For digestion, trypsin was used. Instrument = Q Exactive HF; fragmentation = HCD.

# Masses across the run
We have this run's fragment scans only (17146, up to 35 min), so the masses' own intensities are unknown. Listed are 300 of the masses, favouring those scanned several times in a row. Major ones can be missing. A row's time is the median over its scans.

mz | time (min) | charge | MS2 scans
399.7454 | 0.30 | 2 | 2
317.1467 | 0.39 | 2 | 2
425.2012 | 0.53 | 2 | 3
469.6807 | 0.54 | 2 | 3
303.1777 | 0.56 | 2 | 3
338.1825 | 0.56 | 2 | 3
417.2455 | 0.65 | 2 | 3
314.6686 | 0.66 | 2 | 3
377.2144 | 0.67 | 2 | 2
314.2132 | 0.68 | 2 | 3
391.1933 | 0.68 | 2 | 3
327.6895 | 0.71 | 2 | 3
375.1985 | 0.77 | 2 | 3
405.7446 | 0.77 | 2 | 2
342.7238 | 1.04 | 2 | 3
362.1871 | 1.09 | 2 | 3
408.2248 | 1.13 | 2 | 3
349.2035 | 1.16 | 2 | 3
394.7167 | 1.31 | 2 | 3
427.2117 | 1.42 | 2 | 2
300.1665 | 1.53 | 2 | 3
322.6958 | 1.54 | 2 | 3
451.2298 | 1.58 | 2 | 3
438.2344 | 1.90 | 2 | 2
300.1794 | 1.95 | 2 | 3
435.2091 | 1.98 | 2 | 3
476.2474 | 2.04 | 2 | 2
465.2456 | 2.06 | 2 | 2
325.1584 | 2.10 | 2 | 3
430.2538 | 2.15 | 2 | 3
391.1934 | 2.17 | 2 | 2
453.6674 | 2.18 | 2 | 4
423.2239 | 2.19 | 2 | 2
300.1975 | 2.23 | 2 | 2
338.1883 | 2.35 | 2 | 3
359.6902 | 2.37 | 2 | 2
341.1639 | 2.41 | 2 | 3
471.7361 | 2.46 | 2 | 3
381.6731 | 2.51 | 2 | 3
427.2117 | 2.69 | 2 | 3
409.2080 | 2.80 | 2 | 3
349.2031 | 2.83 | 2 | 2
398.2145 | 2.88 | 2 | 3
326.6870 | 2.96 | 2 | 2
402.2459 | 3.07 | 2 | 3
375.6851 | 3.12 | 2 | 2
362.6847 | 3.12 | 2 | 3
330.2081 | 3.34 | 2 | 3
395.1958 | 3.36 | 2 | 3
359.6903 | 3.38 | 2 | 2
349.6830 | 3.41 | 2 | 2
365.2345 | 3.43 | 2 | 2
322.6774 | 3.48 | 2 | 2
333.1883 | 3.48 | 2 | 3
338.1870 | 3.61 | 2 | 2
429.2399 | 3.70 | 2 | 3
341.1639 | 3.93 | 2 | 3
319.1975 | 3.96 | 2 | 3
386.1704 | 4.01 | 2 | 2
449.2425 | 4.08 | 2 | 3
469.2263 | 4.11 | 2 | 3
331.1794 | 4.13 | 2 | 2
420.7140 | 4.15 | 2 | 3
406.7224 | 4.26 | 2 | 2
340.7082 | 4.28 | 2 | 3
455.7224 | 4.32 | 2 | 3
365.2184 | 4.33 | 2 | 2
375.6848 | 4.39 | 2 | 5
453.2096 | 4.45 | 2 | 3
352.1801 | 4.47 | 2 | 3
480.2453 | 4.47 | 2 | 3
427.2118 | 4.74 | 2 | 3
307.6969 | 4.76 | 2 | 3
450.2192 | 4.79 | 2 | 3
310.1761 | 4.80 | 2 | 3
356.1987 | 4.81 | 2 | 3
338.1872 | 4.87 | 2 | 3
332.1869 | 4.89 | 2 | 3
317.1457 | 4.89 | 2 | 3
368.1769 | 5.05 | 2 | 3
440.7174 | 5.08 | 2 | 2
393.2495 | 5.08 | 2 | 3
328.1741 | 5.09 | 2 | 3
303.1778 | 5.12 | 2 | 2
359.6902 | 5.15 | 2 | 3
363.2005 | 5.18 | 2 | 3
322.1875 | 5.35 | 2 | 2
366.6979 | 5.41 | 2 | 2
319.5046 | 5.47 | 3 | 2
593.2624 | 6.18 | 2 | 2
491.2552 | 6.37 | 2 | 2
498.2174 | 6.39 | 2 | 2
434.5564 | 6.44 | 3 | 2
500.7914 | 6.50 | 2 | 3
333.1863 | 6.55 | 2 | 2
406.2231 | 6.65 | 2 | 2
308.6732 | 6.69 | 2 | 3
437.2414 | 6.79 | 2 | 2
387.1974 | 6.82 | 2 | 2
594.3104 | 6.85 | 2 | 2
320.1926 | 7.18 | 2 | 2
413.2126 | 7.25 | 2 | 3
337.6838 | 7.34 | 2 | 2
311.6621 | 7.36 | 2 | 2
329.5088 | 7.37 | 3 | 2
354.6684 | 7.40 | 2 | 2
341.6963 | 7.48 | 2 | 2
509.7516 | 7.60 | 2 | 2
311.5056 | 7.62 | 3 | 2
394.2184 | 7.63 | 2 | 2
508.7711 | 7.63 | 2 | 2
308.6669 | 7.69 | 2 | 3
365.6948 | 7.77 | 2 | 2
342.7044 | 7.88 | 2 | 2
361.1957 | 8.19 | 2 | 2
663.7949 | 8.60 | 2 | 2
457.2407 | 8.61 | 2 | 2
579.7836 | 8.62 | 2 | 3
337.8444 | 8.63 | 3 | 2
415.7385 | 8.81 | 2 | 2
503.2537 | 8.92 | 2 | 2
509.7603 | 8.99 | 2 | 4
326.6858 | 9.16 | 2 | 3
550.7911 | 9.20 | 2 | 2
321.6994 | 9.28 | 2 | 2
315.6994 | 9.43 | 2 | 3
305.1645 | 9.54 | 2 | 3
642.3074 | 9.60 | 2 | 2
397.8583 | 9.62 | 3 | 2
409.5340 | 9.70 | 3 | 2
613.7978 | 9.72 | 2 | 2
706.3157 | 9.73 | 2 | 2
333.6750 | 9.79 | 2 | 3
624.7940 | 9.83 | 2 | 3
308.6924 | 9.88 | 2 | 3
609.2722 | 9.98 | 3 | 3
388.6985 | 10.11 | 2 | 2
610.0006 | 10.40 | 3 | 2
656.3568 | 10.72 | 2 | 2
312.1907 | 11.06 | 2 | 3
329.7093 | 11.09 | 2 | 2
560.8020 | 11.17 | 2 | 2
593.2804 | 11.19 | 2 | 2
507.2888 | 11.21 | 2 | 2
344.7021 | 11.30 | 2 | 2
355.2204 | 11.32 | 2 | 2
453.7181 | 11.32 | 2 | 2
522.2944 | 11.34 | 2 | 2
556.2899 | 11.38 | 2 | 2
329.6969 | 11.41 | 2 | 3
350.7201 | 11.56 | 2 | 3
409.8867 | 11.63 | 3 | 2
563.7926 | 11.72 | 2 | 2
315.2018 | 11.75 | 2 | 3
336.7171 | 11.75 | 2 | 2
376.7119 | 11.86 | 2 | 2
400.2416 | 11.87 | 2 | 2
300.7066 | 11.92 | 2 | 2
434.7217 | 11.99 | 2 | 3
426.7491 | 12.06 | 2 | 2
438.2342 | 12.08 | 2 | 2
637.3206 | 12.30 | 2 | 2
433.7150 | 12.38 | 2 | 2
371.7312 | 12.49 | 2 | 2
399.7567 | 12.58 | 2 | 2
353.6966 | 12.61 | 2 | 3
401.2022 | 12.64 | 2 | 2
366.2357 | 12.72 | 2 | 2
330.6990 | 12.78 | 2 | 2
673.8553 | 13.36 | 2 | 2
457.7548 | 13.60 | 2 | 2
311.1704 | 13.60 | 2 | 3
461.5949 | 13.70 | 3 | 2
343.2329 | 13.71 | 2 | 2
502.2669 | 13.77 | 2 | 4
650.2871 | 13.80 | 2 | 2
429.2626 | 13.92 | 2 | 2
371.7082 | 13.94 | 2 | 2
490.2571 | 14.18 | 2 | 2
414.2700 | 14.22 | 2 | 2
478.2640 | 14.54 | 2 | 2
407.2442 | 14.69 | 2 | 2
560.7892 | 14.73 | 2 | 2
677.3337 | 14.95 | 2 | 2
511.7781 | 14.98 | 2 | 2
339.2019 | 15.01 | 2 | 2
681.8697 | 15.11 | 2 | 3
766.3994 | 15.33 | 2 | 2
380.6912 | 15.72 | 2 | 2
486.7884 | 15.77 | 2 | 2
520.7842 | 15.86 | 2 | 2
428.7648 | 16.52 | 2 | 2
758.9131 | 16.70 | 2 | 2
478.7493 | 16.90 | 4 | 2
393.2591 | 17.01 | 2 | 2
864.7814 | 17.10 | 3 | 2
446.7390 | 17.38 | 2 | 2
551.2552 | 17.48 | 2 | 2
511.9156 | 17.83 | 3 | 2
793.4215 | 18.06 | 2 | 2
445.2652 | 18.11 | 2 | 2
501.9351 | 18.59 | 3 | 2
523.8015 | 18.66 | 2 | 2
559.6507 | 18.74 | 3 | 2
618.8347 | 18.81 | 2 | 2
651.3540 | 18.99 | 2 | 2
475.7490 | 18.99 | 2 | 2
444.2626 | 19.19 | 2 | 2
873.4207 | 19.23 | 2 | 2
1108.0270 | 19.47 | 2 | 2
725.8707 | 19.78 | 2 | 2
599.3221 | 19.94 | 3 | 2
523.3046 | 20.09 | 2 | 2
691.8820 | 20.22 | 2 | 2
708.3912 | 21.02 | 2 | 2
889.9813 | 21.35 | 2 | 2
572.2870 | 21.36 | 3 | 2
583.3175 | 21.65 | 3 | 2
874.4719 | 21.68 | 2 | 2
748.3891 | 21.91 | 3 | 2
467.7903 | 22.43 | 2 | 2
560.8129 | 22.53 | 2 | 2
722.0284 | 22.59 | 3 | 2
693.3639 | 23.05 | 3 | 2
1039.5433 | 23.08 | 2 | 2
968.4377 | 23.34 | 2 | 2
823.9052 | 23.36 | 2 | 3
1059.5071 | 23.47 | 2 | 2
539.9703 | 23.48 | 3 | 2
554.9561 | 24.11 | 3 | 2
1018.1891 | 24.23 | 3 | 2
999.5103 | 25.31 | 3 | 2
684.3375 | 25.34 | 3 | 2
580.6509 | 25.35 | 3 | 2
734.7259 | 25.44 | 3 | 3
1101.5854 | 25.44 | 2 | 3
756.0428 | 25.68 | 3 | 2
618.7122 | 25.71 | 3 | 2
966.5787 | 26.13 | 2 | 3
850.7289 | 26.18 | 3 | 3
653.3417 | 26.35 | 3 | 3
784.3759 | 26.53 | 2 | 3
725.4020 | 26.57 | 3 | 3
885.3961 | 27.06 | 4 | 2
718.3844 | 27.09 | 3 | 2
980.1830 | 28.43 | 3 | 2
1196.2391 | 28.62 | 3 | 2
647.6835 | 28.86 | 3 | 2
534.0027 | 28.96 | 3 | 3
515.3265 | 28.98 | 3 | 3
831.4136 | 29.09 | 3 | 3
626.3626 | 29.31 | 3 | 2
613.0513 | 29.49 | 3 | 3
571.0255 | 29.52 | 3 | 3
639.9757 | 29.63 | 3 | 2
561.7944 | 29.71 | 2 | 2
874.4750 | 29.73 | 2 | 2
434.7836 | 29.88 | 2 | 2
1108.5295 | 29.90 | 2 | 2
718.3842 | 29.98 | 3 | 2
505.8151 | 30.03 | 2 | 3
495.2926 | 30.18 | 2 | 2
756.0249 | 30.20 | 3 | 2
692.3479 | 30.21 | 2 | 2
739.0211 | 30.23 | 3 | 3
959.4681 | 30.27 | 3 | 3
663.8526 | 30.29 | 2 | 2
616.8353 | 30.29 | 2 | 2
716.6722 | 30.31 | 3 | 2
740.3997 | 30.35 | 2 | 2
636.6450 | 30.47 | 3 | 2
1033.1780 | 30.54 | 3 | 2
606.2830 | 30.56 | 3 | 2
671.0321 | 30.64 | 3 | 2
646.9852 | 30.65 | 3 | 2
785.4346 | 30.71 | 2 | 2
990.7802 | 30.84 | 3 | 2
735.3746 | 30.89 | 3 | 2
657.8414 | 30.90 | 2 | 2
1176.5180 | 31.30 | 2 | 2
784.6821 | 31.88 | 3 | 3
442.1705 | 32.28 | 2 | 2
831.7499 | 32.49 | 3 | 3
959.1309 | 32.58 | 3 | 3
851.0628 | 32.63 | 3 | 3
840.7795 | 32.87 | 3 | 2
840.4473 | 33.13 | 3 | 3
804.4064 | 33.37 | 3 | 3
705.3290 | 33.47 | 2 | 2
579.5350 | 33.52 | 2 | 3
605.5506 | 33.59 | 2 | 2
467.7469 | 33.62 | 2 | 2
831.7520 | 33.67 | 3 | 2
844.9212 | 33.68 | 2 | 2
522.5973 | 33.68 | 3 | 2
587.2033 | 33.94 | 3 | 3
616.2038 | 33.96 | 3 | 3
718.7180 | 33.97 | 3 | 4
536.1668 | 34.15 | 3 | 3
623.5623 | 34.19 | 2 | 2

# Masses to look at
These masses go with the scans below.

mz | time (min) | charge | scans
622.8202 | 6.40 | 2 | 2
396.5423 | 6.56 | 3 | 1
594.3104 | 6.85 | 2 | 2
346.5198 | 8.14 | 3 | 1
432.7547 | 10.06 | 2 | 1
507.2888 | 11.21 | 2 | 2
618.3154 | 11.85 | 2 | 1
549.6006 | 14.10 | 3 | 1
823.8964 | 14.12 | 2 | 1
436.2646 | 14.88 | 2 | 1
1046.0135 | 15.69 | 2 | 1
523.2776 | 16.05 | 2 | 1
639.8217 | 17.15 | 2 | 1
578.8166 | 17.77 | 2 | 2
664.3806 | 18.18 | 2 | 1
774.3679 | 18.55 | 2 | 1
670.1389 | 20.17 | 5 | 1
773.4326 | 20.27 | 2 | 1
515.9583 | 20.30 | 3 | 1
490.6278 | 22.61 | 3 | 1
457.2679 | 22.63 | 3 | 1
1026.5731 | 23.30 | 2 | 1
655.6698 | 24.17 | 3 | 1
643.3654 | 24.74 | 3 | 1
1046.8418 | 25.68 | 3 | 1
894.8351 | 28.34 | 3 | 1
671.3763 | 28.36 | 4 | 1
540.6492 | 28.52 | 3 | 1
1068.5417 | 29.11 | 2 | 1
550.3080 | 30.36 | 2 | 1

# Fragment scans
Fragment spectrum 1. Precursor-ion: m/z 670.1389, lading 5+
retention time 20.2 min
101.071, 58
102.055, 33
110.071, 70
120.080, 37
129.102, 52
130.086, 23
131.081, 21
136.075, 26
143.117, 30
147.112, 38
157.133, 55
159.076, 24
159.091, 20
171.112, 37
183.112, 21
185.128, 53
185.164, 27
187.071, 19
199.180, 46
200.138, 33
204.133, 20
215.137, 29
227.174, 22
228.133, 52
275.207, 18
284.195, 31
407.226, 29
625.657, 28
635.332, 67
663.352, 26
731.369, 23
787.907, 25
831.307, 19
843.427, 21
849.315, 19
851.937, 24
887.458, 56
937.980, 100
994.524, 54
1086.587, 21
Sequences that fit:
#1 GTNDSGSTEVQVALLTAQINHLQGHFSEHKK 0.90
Assignments:
y1	147.112
y2	275.207
y12 2+	731.369
y13 2+	787.907
y14 2+	851.937
y15 2+	887.458
y16 2+	937.980
y16 3+	625.657
y17 2+	994.524
y17 3+	663.352
y19 2+	1086.587
b2	159.076
b9	849.315
y1-H2O	129.102
y1-NH3	130.086
y14-NH3 2+	843.427
b9-H2O	831.307
a2	131.081
VA-CO internal	143.117
AL-CO internal	157.133
VA internal	171.112
AL internal	185.128
LL-CO internal	199.180
VQ-CO internal	200.138
LT internal	215.137
LL internal	227.174
VQ internal	228.133
VAL internal	284.195
Q immonium	101.071
E immonium	102.055
H immonium	110.071
F immonium	120.080

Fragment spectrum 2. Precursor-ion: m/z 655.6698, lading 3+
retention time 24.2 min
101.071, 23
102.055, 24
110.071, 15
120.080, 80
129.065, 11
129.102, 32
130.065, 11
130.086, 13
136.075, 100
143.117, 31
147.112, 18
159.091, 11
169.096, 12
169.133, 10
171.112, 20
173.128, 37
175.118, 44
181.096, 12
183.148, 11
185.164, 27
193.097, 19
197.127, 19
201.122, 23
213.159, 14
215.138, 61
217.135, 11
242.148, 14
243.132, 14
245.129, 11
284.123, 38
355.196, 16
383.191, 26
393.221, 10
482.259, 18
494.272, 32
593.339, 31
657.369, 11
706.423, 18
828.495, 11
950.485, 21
Sequences that fit:
#1 EIPADVVYQDELVTAFR 0.90
Assignments:
y1	175.118
y3	393.221
y4	494.272
y5	593.339
y6	706.423
y8	950.485
b2	243.132
a1	102.055
a2	215.138
PA internal	169.096
VT-CO internal	173.128
LV-CO internal	185.164
VT internal	201.122
LV internal	213.159
PAD internal	284.123
PADV internal	383.191
PADVV internal	482.259
Q immonium	101.071
F immonium	120.080
Y immonium	136.075

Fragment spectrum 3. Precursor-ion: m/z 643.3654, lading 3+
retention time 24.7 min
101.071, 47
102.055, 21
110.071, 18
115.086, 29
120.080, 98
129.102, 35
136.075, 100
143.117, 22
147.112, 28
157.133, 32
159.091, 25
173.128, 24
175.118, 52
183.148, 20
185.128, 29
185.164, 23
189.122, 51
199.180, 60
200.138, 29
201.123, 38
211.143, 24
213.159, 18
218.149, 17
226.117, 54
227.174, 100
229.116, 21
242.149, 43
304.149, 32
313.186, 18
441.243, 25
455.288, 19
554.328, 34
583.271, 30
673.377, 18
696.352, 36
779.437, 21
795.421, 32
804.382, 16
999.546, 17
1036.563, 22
Sequences that fit:
#1 IQQALPQIGALVLSDYAK 0.99
Assignments:
y1	147.112
y2	218.149
y5	583.271
y6	696.352
y7	795.421
y10	1036.563
b2	242.149
b4	441.243
b5	554.328
b7	779.437
y1-H2O	129.102
y2-H2O	200.138
y2-NH3	201.123
QAL internal	313.186
Q immonium	101.071
Y immonium	136.075

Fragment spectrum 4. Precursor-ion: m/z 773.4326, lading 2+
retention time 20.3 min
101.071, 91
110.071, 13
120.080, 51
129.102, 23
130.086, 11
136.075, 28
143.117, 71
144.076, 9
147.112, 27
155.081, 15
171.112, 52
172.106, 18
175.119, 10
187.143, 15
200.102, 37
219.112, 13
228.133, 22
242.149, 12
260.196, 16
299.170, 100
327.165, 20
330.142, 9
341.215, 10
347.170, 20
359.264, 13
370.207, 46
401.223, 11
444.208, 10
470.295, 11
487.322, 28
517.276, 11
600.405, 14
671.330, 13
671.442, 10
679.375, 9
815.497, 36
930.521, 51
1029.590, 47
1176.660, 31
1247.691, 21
Sequences that fit:
#1 AVQAFVDGSAIQVLK 0.99
Assignments:
y1	147.112
y2	260.196
y3	359.264
y4	487.322
y5	600.405
y6	671.442
y8	815.497
y9	930.521
y10	1029.590
y11	1176.660
y12	1247.691
b2	171.112
b3	299.170
b4	370.207
b5	517.276
y1-H2O	129.102
y1-NH3	130.086
y4-NH3	470.295
y13-H2O 2+	679.375
a2	143.117
QA-CO internal	172.106
QA internal	200.102
AF internal	219.112
VQ internal	228.133
IQ internal	242.149
IQV internal	341.215
QAF internal	347.170
Q immonium	101.071
F immonium	120.080

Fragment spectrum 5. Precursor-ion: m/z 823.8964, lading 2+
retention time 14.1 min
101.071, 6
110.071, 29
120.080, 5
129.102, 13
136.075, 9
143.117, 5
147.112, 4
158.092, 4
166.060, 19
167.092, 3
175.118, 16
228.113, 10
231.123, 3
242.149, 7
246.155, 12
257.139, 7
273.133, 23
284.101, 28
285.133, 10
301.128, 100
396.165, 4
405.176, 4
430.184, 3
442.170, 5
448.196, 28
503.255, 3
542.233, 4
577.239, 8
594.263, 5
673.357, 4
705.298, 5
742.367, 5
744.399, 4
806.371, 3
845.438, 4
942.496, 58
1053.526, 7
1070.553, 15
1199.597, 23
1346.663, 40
Sequences that fit:
#1 YHFEQPTAAVQEAR 0.99
Assignments:
y1	175.118
y2	246.155
y4	503.255
y6	673.357
y7	744.399
y8	845.438
y9	942.496
y10	1070.553
y11	1199.597
y12	1346.663
y13 2+	742.367
b2	301.128
b3	448.196
b4	577.239
b5	705.298
y1-NH3	158.092
y10-NH3	1053.526
b3-H2O	430.184
a2	273.133
AAV internal	242.149
HF-CO internal	257.139
HF internal	285.133
FEQ internal	405.176
HFEQ internal	542.233
Q immonium	101.071
H immonium	110.071
F immonium	120.080
Y immonium	136.075

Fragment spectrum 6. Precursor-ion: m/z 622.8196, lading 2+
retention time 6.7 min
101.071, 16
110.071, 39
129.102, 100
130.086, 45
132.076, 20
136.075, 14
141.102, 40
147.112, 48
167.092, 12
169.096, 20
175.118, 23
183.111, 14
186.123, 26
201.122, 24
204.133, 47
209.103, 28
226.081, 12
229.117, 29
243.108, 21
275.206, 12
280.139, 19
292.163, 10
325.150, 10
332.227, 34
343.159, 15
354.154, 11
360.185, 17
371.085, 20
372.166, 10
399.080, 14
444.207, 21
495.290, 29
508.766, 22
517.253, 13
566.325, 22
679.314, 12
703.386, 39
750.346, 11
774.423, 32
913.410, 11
Sequences that fit:
#1 LDNQAHAYK(cam)K 0.75
Assignments:
y1	147.112
y2	332.227
y3	495.290
y4	566.325
y5	703.386
y6	774.423
y8 2+	508.766
b2	229.117
b3	343.159
b6	679.314
b7	750.346
b8	913.410
y1-H2O	129.102
y1-NH3	130.086
b3-H2O	325.150
a2	201.122
AH internal	209.103
NQ internal	243.108
AHA internal	280.139
HAY internal	372.166
Q immonium	101.071
H immonium	110.071
Y immonium	136.075

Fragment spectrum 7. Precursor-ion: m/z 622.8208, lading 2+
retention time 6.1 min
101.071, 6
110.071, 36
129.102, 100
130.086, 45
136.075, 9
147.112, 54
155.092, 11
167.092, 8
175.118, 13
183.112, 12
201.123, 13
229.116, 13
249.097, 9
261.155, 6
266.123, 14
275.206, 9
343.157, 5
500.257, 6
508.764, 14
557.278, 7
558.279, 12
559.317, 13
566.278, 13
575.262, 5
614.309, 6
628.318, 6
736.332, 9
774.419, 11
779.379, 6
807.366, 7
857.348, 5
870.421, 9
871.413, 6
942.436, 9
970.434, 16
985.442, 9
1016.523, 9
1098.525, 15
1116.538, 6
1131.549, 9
Sequences that fit:
#1 LDNQAH(cam)AYKK 0.75
Assignments:
y1	147.112
y2	275.206
y6	774.419
y8	1016.523
y8 2+	508.764
y9	1131.549
y9 2+	566.278
b2	229.116
b3	343.157
b6	736.332
b7	807.366
b8	970.434
b9	1098.525
y1-H2O	129.102
y1-NH3	130.086
y8-NH3 2+	500.257
y9-H2O 2+	557.278
a2	201.123
a7	779.379
a8	942.436
p-NH3 2+	614.309
AH(cam) internal	266.123
Q immonium	101.071
H immonium	110.071
Y immonium	136.075

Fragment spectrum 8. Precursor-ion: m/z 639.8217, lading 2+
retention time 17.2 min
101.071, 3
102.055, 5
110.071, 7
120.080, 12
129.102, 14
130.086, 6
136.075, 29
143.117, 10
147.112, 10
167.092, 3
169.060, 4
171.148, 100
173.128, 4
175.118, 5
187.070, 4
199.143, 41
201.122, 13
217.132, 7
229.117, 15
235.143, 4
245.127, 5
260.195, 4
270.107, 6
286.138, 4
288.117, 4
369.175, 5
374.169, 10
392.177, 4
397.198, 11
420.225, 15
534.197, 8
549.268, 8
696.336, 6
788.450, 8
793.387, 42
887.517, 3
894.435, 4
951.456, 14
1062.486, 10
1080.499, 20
Sequences that fit:
#1 VVEGTPFEC(cam)LK 0.99
Assignments:
y1	147.112
y2	260.195
y3	420.225
y4	549.268
y5	696.336
y6	793.387
y6 2+	397.198
y7	894.435
y8	951.456
y9	1080.499
b2	199.143
y1-H2O	129.102
y1-NH3	130.086
y9-H2O	1062.486
a2	171.148
EG-H2O internal	169.060
EG internal	187.070
VE-CO internal	201.122
PF-CO internal	217.132
VE internal	229.117
PF internal	245.127
EGT-H2O internal	270.107
VEG internal	286.138
EGT internal	288.117
PFE internal	374.169
PFEC(cam) internal	534.197
E immonium	102.055
F immonium	120.080

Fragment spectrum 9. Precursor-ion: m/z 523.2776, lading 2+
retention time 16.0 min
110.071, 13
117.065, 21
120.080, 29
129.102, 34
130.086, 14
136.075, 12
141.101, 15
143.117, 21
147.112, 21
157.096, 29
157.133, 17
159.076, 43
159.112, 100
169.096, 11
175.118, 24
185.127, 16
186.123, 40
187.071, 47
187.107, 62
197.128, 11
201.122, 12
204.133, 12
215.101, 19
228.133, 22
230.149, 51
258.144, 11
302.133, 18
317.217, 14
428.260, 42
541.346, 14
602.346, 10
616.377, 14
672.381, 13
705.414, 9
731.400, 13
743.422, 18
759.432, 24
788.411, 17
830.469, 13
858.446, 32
Sequences that fit:
#1 SVDAMIPVGR at M+1 0.90
Assignments:
y1	175.118
y4	428.260
y5	541.346
y6	672.381
y7	743.422
y8	858.446
b2	187.107
b3	302.133
b2-H2O	169.096
a2	159.112

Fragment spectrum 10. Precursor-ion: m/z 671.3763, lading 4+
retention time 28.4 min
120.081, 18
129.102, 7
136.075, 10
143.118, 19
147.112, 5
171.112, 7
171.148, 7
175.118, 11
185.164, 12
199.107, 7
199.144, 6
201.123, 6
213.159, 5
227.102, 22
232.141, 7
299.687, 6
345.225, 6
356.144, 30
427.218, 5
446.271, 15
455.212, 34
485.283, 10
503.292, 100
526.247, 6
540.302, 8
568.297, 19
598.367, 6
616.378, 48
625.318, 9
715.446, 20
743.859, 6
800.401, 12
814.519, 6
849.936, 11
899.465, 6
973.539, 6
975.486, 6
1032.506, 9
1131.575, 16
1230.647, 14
Sequences that fit:
#1 GLPEEVIPDLAEHLQAGVVVLGTLGR 0.90
Assignments:
y1	175.118
y2	232.141
y3	345.225
y4	446.271
y5	503.292
y6	616.378
y7	715.446
y8	814.519
b2	171.112
b5	526.247
b6	625.318
y5-H2O	485.283
y6-H2O	598.367
y6-H2O 2+	299.687
a2	143.118
VV-CO internal	171.148
VI-CO internal	185.164
PE-CO internal	199.107
VV internal	199.144
VI internal	213.159
PE internal	227.102
PEE internal	356.144
PEEV internal	455.212
PEEVI internal	568.297

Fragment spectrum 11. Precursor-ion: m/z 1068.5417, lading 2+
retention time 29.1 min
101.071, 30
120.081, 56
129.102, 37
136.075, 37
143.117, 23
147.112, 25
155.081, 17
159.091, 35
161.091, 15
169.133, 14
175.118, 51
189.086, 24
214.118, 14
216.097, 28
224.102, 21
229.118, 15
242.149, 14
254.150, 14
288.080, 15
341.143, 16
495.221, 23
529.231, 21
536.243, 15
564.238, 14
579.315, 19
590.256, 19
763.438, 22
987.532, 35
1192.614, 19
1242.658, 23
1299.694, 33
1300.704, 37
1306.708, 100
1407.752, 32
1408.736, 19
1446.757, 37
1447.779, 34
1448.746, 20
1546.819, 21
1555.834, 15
Sequences that fit:
#1 (pyro)-QATGPGSFTPAFLDALYQLR 0.90
Assignments:
y1	175.118
y4	579.315
y6	763.438
y11	1306.708
y12	1407.752
b4	341.143
b6	495.221
y10-NH3	1192.614
b7-H2O	564.238
a2	155.081
Q immonium	101.071
F immonium	120.081
Y immonium	136.075

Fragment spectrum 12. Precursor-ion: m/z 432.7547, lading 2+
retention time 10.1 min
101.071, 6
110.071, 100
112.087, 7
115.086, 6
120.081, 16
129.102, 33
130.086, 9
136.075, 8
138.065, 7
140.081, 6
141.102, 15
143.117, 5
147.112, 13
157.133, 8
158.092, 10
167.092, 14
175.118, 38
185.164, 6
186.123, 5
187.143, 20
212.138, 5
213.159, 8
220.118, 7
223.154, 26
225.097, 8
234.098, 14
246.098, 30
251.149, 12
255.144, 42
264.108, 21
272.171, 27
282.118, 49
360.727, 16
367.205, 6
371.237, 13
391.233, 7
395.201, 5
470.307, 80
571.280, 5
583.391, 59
Sequences that fit:
#1 GSHIVVPR 0.99
Assignments:
y1	175.118
y2	272.171
y3	371.237
y4	470.307
y5	583.391
y6 2+	360.727
b3	282.118
b4	395.201
y1-NH3	158.092
y2-NH3	255.144
b3-H2O	264.108
a4	367.205
IV-CO internal	185.164
IV internal	213.159
HI-CO internal	223.154
SH internal	225.097
HI internal	251.149
H immonium	110.071
R-NH3 immonium	112.087

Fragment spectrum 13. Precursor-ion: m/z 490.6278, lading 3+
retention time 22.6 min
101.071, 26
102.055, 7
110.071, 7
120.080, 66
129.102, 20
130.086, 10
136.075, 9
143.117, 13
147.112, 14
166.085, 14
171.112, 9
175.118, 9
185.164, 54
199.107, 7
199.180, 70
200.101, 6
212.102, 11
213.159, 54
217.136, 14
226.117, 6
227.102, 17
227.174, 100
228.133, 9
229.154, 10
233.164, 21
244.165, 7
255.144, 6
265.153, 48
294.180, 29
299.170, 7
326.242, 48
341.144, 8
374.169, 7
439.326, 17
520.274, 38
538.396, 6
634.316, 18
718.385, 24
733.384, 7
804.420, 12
Sequences that fit:
#1 LVLLVQAVNPEFK 0.99
Assignments:
y1	147.112
y2	294.180
y4	520.274
y5	634.316
y6	733.384
y7	804.420
b2	213.159
b3	326.242
b4	439.326
b5	538.396
y1-H2O	129.102
y1-NH3	130.086
a2	185.164
AV-CO internal	143.117
AV internal	171.112
PE-CO internal	199.107
LL-CO internal	199.180
QA internal	200.101
NP internal	212.102
PE internal	227.102
LL internal	227.174
VQ internal	228.133
VQA internal	299.170
NPE internal	341.144
PEF internal	374.169
Q immonium	101.071
E immonium	102.055
F immonium	120.080

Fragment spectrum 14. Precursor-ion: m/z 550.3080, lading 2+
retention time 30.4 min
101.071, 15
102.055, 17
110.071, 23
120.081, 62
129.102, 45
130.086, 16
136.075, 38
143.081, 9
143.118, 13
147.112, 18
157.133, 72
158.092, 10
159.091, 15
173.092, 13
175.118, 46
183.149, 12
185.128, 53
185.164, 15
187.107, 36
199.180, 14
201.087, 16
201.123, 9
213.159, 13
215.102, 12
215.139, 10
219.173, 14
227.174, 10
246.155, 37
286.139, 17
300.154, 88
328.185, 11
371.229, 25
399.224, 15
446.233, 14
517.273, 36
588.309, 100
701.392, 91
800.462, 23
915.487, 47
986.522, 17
Sequences that fit:
#1 LADVLAAAEAR 0.99
Assignments:
y1	175.118
y2	246.155
y4	446.233
y5	517.273
y6	588.309
y7	701.392
y8	800.462
y9	915.487
y10	986.522
b2	185.128
b3	300.154
b4	399.224
y1-NH3	158.092
a2	157.133
a4	371.229
AA internal	143.081
AE-CO internal	173.092
VL-CO internal	185.164
DV-CO internal	187.107
AE internal	201.087
VL internal	213.159
DV internal	215.102
ADV internal	286.139
DVL internal	328.185
E immonium	102.055

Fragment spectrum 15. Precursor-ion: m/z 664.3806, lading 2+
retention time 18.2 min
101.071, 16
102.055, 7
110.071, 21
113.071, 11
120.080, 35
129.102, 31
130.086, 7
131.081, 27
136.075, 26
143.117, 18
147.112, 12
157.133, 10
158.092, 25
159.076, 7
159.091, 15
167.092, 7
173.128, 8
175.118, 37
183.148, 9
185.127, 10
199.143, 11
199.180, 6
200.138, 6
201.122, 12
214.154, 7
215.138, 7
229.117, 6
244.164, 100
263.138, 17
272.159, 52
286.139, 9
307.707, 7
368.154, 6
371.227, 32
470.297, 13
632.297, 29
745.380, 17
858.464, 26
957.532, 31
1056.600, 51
Sequences that fit:
#1 (cam)-TIVVILPSSGER 0.85
Assignments:
y1	175.118
y6	632.297
y7	745.380
y8	858.464
y9	957.532
y10	1056.600
b1	159.076
b2	272.159
b3	371.227
b4	470.297
y1-NH3	158.092
a1	131.081
a2	244.164
VV internal	199.143
E immonium	102.055

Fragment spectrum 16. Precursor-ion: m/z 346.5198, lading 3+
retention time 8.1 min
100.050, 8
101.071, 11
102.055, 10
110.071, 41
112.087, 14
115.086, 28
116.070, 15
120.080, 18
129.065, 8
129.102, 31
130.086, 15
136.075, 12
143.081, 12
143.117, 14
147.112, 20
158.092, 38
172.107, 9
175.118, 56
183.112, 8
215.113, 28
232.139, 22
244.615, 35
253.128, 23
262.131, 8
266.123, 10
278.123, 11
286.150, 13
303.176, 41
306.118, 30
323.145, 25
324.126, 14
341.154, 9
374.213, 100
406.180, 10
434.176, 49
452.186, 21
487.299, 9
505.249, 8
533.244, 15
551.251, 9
Sequences that fit:
#1 EGHQVIAAGR 0.99
Assignments:
y1	175.118
y2	232.139
y3	303.176
y4	374.213
y5	487.299
b3	324.126
b4	452.186
b5	551.251
y1-NH3	158.092
y2-NH3	215.113
y3-NH3	286.150
b3-H2O	306.118
b4-H2O	434.176
b5-H2O	533.244
a1	102.055
AA-CO internal	115.086
AG internal	129.065
AA internal	143.081
HQ internal	266.123
GHQ internal	323.145
Q immonium	101.071
H immonium	110.071
R-NH3 immonium	112.087

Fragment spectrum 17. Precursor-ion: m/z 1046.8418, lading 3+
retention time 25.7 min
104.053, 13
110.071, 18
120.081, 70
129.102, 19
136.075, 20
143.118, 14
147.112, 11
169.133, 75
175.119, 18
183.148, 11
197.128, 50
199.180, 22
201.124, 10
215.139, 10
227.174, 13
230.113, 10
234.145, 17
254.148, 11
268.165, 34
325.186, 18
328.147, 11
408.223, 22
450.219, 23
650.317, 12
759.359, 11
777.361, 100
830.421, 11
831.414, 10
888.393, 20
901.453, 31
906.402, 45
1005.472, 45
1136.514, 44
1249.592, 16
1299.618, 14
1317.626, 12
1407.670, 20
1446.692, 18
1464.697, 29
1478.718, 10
Sequences that fit:
#1 LIDFGFHAPTMSFPVAGTLMVEPTESESK 0.99
Assignments:
y1	147.112
y2	234.145
y4	450.219
y7	777.361
y8	906.402
y9	1005.472
y10	1136.514
y11	1249.592
y13	1407.670
y14	1478.718
b2	227.174
b7	830.421
b8	901.453
b12	1317.626
b13	1464.697
y1-H2O	129.102
y7-H2O	759.359
y8-H2O	888.393
b12-H2O	1299.618
b12-H2O 2+	650.317
b13-H2O	1446.692
a2	199.180
PV-CO internal	169.133
PV internal	197.128
TL internal	215.139
AGT internal	230.113
PVA internal	268.165
PVAG internal	325.186
M immonium	104.053
H immonium	110.071
F immonium	120.081

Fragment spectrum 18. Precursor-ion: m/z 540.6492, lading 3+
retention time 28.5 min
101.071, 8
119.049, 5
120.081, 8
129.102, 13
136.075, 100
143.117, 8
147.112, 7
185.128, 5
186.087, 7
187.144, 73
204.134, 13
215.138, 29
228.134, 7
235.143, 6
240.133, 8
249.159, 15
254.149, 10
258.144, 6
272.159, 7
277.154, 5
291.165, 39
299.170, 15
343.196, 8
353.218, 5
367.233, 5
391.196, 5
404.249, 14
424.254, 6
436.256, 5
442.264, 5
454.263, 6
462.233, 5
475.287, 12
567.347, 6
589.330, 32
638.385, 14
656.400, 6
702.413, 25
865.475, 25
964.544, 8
Sequences that fit:
#1 TLVGTLAVYLNALSGK 0.98
Assignments:
y1	147.112
y2	204.134
y3	291.165
y4	404.249
y5	475.287
y6	589.330
y7	702.413
y8	865.475
y9	964.544
b2	215.138
b7	656.400
y1-H2O	129.102
y7-NH3 2+	343.196
b4-H2O	353.218
b5-H2O	454.263
b6-H2O	567.347
b7-H2O	638.385
a2	187.144
LA internal	185.128
NA internal	186.087
LN internal	228.134
VGT-H2O internal	240.133
YL-CO internal	249.159
GTL-H2O internal	254.149
VGT internal	258.144
GTL internal	272.159
YL internal	277.154
LNA internal	299.170
YLN internal	391.196
YLNA internal	462.233
Y immonium	136.075

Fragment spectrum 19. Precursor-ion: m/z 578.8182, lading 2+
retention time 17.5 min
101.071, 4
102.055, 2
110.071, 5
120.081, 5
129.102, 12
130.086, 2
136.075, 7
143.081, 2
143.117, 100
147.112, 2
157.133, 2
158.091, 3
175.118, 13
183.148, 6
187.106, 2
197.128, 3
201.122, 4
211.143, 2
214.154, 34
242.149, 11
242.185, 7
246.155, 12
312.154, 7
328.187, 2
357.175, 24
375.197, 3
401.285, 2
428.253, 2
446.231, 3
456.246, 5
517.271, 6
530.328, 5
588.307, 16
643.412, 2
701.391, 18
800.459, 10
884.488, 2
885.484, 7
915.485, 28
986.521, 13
Against scan 14, this peptide measures about 57.02 Da heavier. The peaks in common include scan 14's y2, y4, y5, y6, y7, y8, y9 and y10. Moved by the same mass: that scan's b2 to 242.149, b3 to 357.175, b4 to 456.246.
Sequences that fit:
#1 (cam)-LADVLAAAEAR 0.85
Assignments:
y1	175.118
y2	246.155
y3	375.197
y4	446.231
y5	517.271
y6	588.307
y7	701.391
y8	800.459
y9	915.485
y10	986.521
b2	242.149
b3	357.175
b4	456.246
y1-NH3	158.091
a1	143.117
a2	214.154
AA internal	143.081
DVL internal	328.187
E immonium	102.055

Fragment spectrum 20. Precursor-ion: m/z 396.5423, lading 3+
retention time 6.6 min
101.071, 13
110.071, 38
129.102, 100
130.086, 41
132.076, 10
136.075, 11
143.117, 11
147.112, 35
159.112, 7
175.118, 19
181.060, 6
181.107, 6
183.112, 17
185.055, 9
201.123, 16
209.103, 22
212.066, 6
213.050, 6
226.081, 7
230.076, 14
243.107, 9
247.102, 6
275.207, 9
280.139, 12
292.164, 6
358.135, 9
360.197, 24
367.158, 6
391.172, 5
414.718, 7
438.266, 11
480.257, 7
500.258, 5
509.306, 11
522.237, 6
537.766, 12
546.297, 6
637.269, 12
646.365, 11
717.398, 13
Sequences that fit:
#1 LDNQAHAYKK 0.99
Assignments:
y1	147.112
y2	275.207
y3	438.266
y4	509.306
y5	646.365
y6	717.398
y8 2+	480.257
y9 2+	537.766
y1-H2O	129.102
y1-NH3	130.086
y7-NH3 2+	414.718
a2	201.123
AHA internal	280.139
DNQ internal	358.135
HAYK internal	500.258
Q immonium	101.071
H immonium	110.071
Y immonium	136.075

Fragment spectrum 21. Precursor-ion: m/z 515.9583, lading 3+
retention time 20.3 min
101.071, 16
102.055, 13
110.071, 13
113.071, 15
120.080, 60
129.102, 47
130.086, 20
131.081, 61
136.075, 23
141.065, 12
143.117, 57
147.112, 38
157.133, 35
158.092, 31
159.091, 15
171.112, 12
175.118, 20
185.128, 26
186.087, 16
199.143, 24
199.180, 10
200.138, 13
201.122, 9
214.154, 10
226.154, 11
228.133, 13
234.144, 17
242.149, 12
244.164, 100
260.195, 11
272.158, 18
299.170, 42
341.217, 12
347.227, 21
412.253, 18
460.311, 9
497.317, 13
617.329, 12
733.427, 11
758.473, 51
Same neutral mass as scan 4, in a different charge state and at about the same time. The peaks in common include that scan's b2, b3, y1 and y2.
Sequences that fit:
#1 AVQAFVDGSAIQVLK 0.90
Assignments:
y1	147.112
y2	260.195
y4 2+	244.164
y7	758.473
b2	171.112
b3	299.170
y1-H2O	129.102
y1-NH3	130.086
a2	143.117
AI-CO internal	157.133
AI internal	185.128
VQ-CO internal	200.138
IQ-CO internal	214.154
VQ internal	228.133
IQ internal	242.149
SAI internal	272.158
IQV internal	341.217
AIQV internal	412.253
Q immonium	101.071
F immonium	120.080

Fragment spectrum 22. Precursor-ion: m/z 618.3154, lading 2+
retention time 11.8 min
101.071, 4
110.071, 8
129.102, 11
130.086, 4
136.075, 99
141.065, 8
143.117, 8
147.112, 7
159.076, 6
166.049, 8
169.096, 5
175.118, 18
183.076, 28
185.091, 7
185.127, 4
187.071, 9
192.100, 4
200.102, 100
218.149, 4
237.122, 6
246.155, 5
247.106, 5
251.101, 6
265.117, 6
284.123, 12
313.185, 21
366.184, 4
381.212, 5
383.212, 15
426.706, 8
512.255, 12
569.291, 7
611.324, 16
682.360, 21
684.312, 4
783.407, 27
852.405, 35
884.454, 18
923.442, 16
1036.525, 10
Sequences that fit:
#1 AQIAPADSTYAK 0.99
Assignments:
y1	147.112
y2	218.149
y3	381.212
y5	569.291
y6	684.312
y8	852.405
y8 2+	426.706
y9	923.442
y10	1036.525
b2	200.102
b3	313.185
y1-H2O	129.102
y1-NH3	130.086
b2-NH3	183.076
AD-CO internal	159.076
AP internal	169.096
IA internal	185.127
AD internal	187.071
TY-CO internal	237.122
TY-H2O internal	247.106
TY internal	265.117
PAD internal	284.123
Q immonium	101.071
Y immonium	136.075

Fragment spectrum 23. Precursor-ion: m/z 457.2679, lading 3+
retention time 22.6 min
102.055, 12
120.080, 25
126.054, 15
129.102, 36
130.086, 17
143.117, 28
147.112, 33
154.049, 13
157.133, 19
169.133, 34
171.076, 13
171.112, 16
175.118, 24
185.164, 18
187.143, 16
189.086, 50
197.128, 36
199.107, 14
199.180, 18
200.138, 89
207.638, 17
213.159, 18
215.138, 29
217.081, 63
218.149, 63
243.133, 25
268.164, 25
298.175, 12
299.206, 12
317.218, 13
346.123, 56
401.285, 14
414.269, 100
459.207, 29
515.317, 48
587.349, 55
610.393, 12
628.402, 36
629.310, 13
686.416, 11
Sequences that fit:
#1 SEELVALLTPVAK 0.99
Assignments:
y1	147.112
y2	218.149
y3	317.218
y4	414.269
y4 2+	207.638
y5	515.317
y6	628.402
b2	217.081
b3	346.123
b4	459.207
b6	629.310
y1-H2O	129.102
y1-NH3	130.086
y2-H2O	200.138
y3-H2O	299.206
y6-H2O	610.393
a2	189.086
VA-CO internal	143.117
PV-CO internal	169.133
VA internal	171.112
LV-CO internal	185.164
LT-CO internal	187.143
PV internal	197.128
TP internal	199.107
LV internal	213.159
LT internal	215.138
EL internal	243.133
PVA internal	268.164
TPV internal	298.175
E immonium	102.055

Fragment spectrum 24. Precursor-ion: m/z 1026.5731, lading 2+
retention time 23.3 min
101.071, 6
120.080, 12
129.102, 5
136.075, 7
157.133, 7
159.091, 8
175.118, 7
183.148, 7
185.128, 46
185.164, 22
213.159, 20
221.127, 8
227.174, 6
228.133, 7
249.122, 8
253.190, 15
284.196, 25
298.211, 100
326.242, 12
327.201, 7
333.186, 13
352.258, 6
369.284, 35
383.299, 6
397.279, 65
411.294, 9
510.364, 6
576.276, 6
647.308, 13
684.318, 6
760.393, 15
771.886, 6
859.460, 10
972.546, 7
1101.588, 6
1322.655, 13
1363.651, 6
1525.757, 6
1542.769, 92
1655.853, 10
Sequences that fit:
#1 LALVIPTNEELVIAQDASR 0.90
Assignments:
y1	175.118
y3	333.186
y5	576.276
y6	647.308
y7	760.393
y8	859.460
y9	972.546
y10	1101.588
y14	1542.769
y14 2+	771.886
y15	1655.853
b2	185.128
b3	298.211
b4	397.279
b5	510.364
a2	157.133
a4	369.284
LV-CO internal	185.164
LV internal	213.159
ALV internal	284.196
LVI internal	326.242
PTNEEL internal	684.318
Q immonium	101.071

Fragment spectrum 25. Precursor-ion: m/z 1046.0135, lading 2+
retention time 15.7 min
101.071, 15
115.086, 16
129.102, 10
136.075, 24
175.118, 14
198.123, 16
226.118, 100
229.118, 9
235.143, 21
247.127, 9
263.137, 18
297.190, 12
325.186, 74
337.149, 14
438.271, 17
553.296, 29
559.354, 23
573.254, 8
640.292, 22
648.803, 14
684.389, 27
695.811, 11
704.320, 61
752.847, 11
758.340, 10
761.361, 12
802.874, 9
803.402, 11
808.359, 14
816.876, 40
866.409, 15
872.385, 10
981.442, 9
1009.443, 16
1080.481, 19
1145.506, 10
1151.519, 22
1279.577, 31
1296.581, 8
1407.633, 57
Sequences that fit:
#1 VYAGTEHNHAAQQPQVLDI 0.99
Assignments:
y2	247.127
y6	684.389
b2	263.137
b7	758.340
b8	872.385
b9	1009.443
b10	1080.481
b11	1151.519
b12	1279.577
b12 2+	640.292
b13	1407.633
b13 2+	704.320
b14 2+	752.847
b15 2+	816.876
b16 2+	866.409
y2-H2O	229.118
b13-NH3 2+	695.811
b15-NH3 2+	808.359
a2	235.143
QP-CO internal	198.123
QP internal	226.118
PQV internal	325.186
PQVL internal	438.271
PQVLD internal	553.296
Q immonium	101.071
Y immonium	136.075

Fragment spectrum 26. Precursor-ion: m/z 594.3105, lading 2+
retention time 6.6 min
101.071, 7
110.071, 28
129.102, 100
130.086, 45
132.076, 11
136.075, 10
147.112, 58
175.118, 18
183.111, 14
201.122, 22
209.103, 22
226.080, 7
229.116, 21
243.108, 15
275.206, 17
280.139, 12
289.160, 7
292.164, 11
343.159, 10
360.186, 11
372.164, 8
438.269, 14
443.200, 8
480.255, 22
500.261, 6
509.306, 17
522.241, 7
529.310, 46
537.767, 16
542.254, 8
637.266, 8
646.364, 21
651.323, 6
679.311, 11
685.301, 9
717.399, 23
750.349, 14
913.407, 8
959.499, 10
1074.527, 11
The same neutral mass as scan 20, at another charge and at about the same time. Recurring here: scan 20's y1, y2, y3, y4, y5, y6, y8 2+ and y9 2+.
Sequences that fit:
#1 LDNQAHAYKK 0.99
Assignments:
y1	147.112
y2	275.206
y3	438.269
y4	509.306
y5	646.364
y6	717.399
y8	959.499
y8 2+	480.255
y9	1074.527
y9 2+	537.767
b2	229.116
b3	343.159
b5	542.254
b6	679.311
b7	750.349
b8	913.407
y1-H2O	129.102
y1-NH3	130.086
a2	201.122
AH internal	209.103
NQ internal	243.108
AHA internal	280.139
YK internal	292.164
HAY internal	372.164
AHAY internal	443.200
HAYK internal	500.261
Q immonium	101.071
H immonium	110.071
Y immonium	136.075

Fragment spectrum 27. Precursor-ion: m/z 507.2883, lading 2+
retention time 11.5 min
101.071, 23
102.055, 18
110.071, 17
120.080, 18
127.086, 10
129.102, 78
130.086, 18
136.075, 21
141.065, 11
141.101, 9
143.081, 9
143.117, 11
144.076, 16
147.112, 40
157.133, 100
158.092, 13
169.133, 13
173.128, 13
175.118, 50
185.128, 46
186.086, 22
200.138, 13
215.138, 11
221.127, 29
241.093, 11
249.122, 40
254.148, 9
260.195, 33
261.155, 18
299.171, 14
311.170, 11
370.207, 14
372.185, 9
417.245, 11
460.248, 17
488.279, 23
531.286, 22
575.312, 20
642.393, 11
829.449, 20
Sequences that fit:
#1 AIANIAAQNK 0.99
Assignments:
y1	147.112
y2	261.155
y4	460.248
y5	531.286
y8	829.449
b2	185.128
b4	370.207
y1-H2O	129.102
y1-NH3	130.086
y3-NH3	372.185
a2	157.133
IAN internal	299.171
Q immonium	101.071

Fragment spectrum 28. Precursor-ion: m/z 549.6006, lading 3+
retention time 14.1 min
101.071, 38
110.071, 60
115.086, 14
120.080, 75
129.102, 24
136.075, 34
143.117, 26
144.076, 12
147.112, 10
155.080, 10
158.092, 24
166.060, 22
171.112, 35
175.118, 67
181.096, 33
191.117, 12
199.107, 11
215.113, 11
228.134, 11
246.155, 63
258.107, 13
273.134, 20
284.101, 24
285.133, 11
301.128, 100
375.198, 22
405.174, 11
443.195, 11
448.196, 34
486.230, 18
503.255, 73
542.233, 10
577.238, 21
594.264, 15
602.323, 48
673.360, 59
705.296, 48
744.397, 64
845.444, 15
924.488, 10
Same neutral mass as scan 5, in a different charge state and at about the same time. Shared peaks include that scan's b4, b5, y1, y2, y4, y6, y7 and y8.
Sequences that fit:
#1 YHFEQPTAAVQEAR 0.99
Assignments:
y1	175.118
y2	246.155
y3	375.198
y4	503.255
y5	602.323
y6	673.360
y7	744.397
y8	845.444
b2	301.128
b3	448.196
b4	577.238
b5	705.296
y1-NH3	158.092
y4-NH3	486.230
y9-H2O	924.488
b7-H2O 2+	443.195
a2	273.134
AV-CO internal	143.117
AV internal	171.112
PT-H2O internal	181.096
PT internal	199.107
VQ internal	228.134
EQ internal	258.107
HF internal	285.133
FEQ internal	405.174
HFEQ internal	542.233
Q immonium	101.071
H immonium	110.071
F immonium	120.080
Y immonium	136.075

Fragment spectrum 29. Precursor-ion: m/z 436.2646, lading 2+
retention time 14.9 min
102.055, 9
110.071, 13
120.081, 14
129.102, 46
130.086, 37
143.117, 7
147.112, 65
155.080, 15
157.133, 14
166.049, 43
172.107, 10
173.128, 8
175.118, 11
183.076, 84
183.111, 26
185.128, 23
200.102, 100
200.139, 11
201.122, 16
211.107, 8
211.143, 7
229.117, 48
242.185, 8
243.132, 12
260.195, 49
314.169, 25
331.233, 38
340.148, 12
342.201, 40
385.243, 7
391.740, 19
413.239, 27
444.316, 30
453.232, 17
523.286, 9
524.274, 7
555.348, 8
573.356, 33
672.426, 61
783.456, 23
Sequences that fit:
#1 AQVELALK 0.99
Assignments:
y1	147.112
y2	260.195
y3	331.233
y4	444.316
y5	573.356
y6	672.426
b2	200.102
y1-H2O	129.102
y1-NH3	130.086
y2-H2O	242.185
y5-H2O	555.348
y7-NH3	783.456
y7-H2O 2+	391.740
b2-NH3	183.076
b5-H2O	523.286
b5-NH3	524.274
a2	172.107
LA-CO internal	157.133
LA internal	185.128
VE-CO internal	201.122
VE-H2O internal	211.107
VE internal	229.117
EL internal	243.132
ELA internal	314.169
VEL internal	342.201
VELA internal	413.239
E immonium	102.055

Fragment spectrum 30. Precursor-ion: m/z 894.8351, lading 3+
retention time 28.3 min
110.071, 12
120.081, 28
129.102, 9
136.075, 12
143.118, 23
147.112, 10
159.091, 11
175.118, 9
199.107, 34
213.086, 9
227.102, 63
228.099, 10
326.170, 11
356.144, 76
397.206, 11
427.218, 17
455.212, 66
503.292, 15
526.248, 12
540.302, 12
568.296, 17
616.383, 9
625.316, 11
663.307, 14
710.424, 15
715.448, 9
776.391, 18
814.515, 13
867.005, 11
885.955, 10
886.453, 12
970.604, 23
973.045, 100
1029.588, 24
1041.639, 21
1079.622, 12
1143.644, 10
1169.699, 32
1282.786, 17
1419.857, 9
Same neutral mass as scan 10, at another charge and at about the same time. Shared peaks include that scan's b5, b6, y1, y5, y6, y7 and y8.
Sequences that fit:
#1 GLPEEVIPDLAEHLQAGVVVLGTLGR 0.90
Assignments:
y1	175.118
y5	503.292
y6	616.383
y7	715.448
y8	814.515
y10	970.604
y11	1041.639
y12	1169.699
y13	1282.786
y14 2+	710.424
y17 2+	867.005
y19 2+	973.045
y20 2+	1029.588
y22 2+	1143.644
b4	397.206
b5	526.248
b6	625.316
a2	143.118
PE-CO internal	199.107
PD internal	213.086
PE internal	227.102
IPD internal	326.170
PEE internal	356.144
PEEV internal	455.212
PEEVI internal	568.296
PDLAEH internal	663.307
H immonium	110.071

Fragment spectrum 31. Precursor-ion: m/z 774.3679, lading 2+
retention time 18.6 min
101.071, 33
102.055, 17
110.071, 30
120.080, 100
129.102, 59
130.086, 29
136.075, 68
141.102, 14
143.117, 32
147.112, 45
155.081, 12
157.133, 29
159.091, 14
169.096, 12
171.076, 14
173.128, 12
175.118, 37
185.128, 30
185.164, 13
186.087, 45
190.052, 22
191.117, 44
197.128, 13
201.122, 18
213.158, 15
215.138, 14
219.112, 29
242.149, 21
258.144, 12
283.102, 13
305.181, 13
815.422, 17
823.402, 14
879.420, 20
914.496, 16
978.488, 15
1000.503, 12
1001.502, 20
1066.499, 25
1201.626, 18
Sequences that fit:
#1 AFSTYVAM(ox)QLDSAK 0.90
Assignments:
y1	147.112
y3	305.181
y8	879.420
y9	978.488
b2	219.112
y1-H2O	129.102
y1-NH3	130.086
y2-NH3	201.122
y8-CH4SO	815.422
y9-CH4SO	914.496
a2	191.117
Q immonium	101.071
F immonium	120.080
Y immonium	136.075

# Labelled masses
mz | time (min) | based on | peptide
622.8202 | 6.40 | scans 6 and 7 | LDNQAHAYK(cam)K (uncertain)
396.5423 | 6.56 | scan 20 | LDNQAHAYKK
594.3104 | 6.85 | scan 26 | LDNQAHAYKK
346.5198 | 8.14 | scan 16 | EGHQVIAAGR
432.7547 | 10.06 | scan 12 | GSHIVVPR
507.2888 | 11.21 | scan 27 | AIANIAAQNK
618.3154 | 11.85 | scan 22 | AQIAPADSTYAK
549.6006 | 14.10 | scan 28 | YHFEQPTAAVQEAR
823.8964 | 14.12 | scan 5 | YHFEQPTAAVQEAR
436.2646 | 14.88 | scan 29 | AQVELALK
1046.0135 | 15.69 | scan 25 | VYAGTEHNHAAQQPQVLDI
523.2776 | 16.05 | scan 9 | SVDAMIPVGR at M+1
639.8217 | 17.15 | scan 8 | VVEGTPFEC(cam)LK
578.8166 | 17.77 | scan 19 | (cam)-LADVLAAAEAR
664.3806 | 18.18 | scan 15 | (cam)-TIVVILPSSGER
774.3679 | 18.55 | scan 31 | AFSTYVAM(ox)QLDSAK
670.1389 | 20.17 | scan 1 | GTNDSGSTEVQVALLTAQINHLQGHFSEHKK
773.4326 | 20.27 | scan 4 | AVQAFVDGSAIQVLK
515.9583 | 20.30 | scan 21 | AVQAFVDGSAIQVLK
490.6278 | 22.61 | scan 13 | LVLLVQAVNPEFK
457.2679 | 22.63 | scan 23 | SEELVALLTPVAK
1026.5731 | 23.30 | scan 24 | LALVIPTNEELVIAQDASR
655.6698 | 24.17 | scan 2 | EIPADVVYQDELVTAFR
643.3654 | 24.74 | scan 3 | IQQALPQIGALVLSDYAK
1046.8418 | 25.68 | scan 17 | LIDFGFHAPTMSFPVAGTLMVEPTESESK
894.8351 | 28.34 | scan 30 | GLPEEVIPDLAEHLQAGVVVLGTLGR
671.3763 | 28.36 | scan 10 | GLPEEVIPDLAEHLQAGVVVLGTLGR
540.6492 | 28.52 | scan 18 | TLVGTLAVYLNALSGK
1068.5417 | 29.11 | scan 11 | (pyro)-QATGPGSFTPAFLDALYQLR
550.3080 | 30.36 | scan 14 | LADVLAAAEAR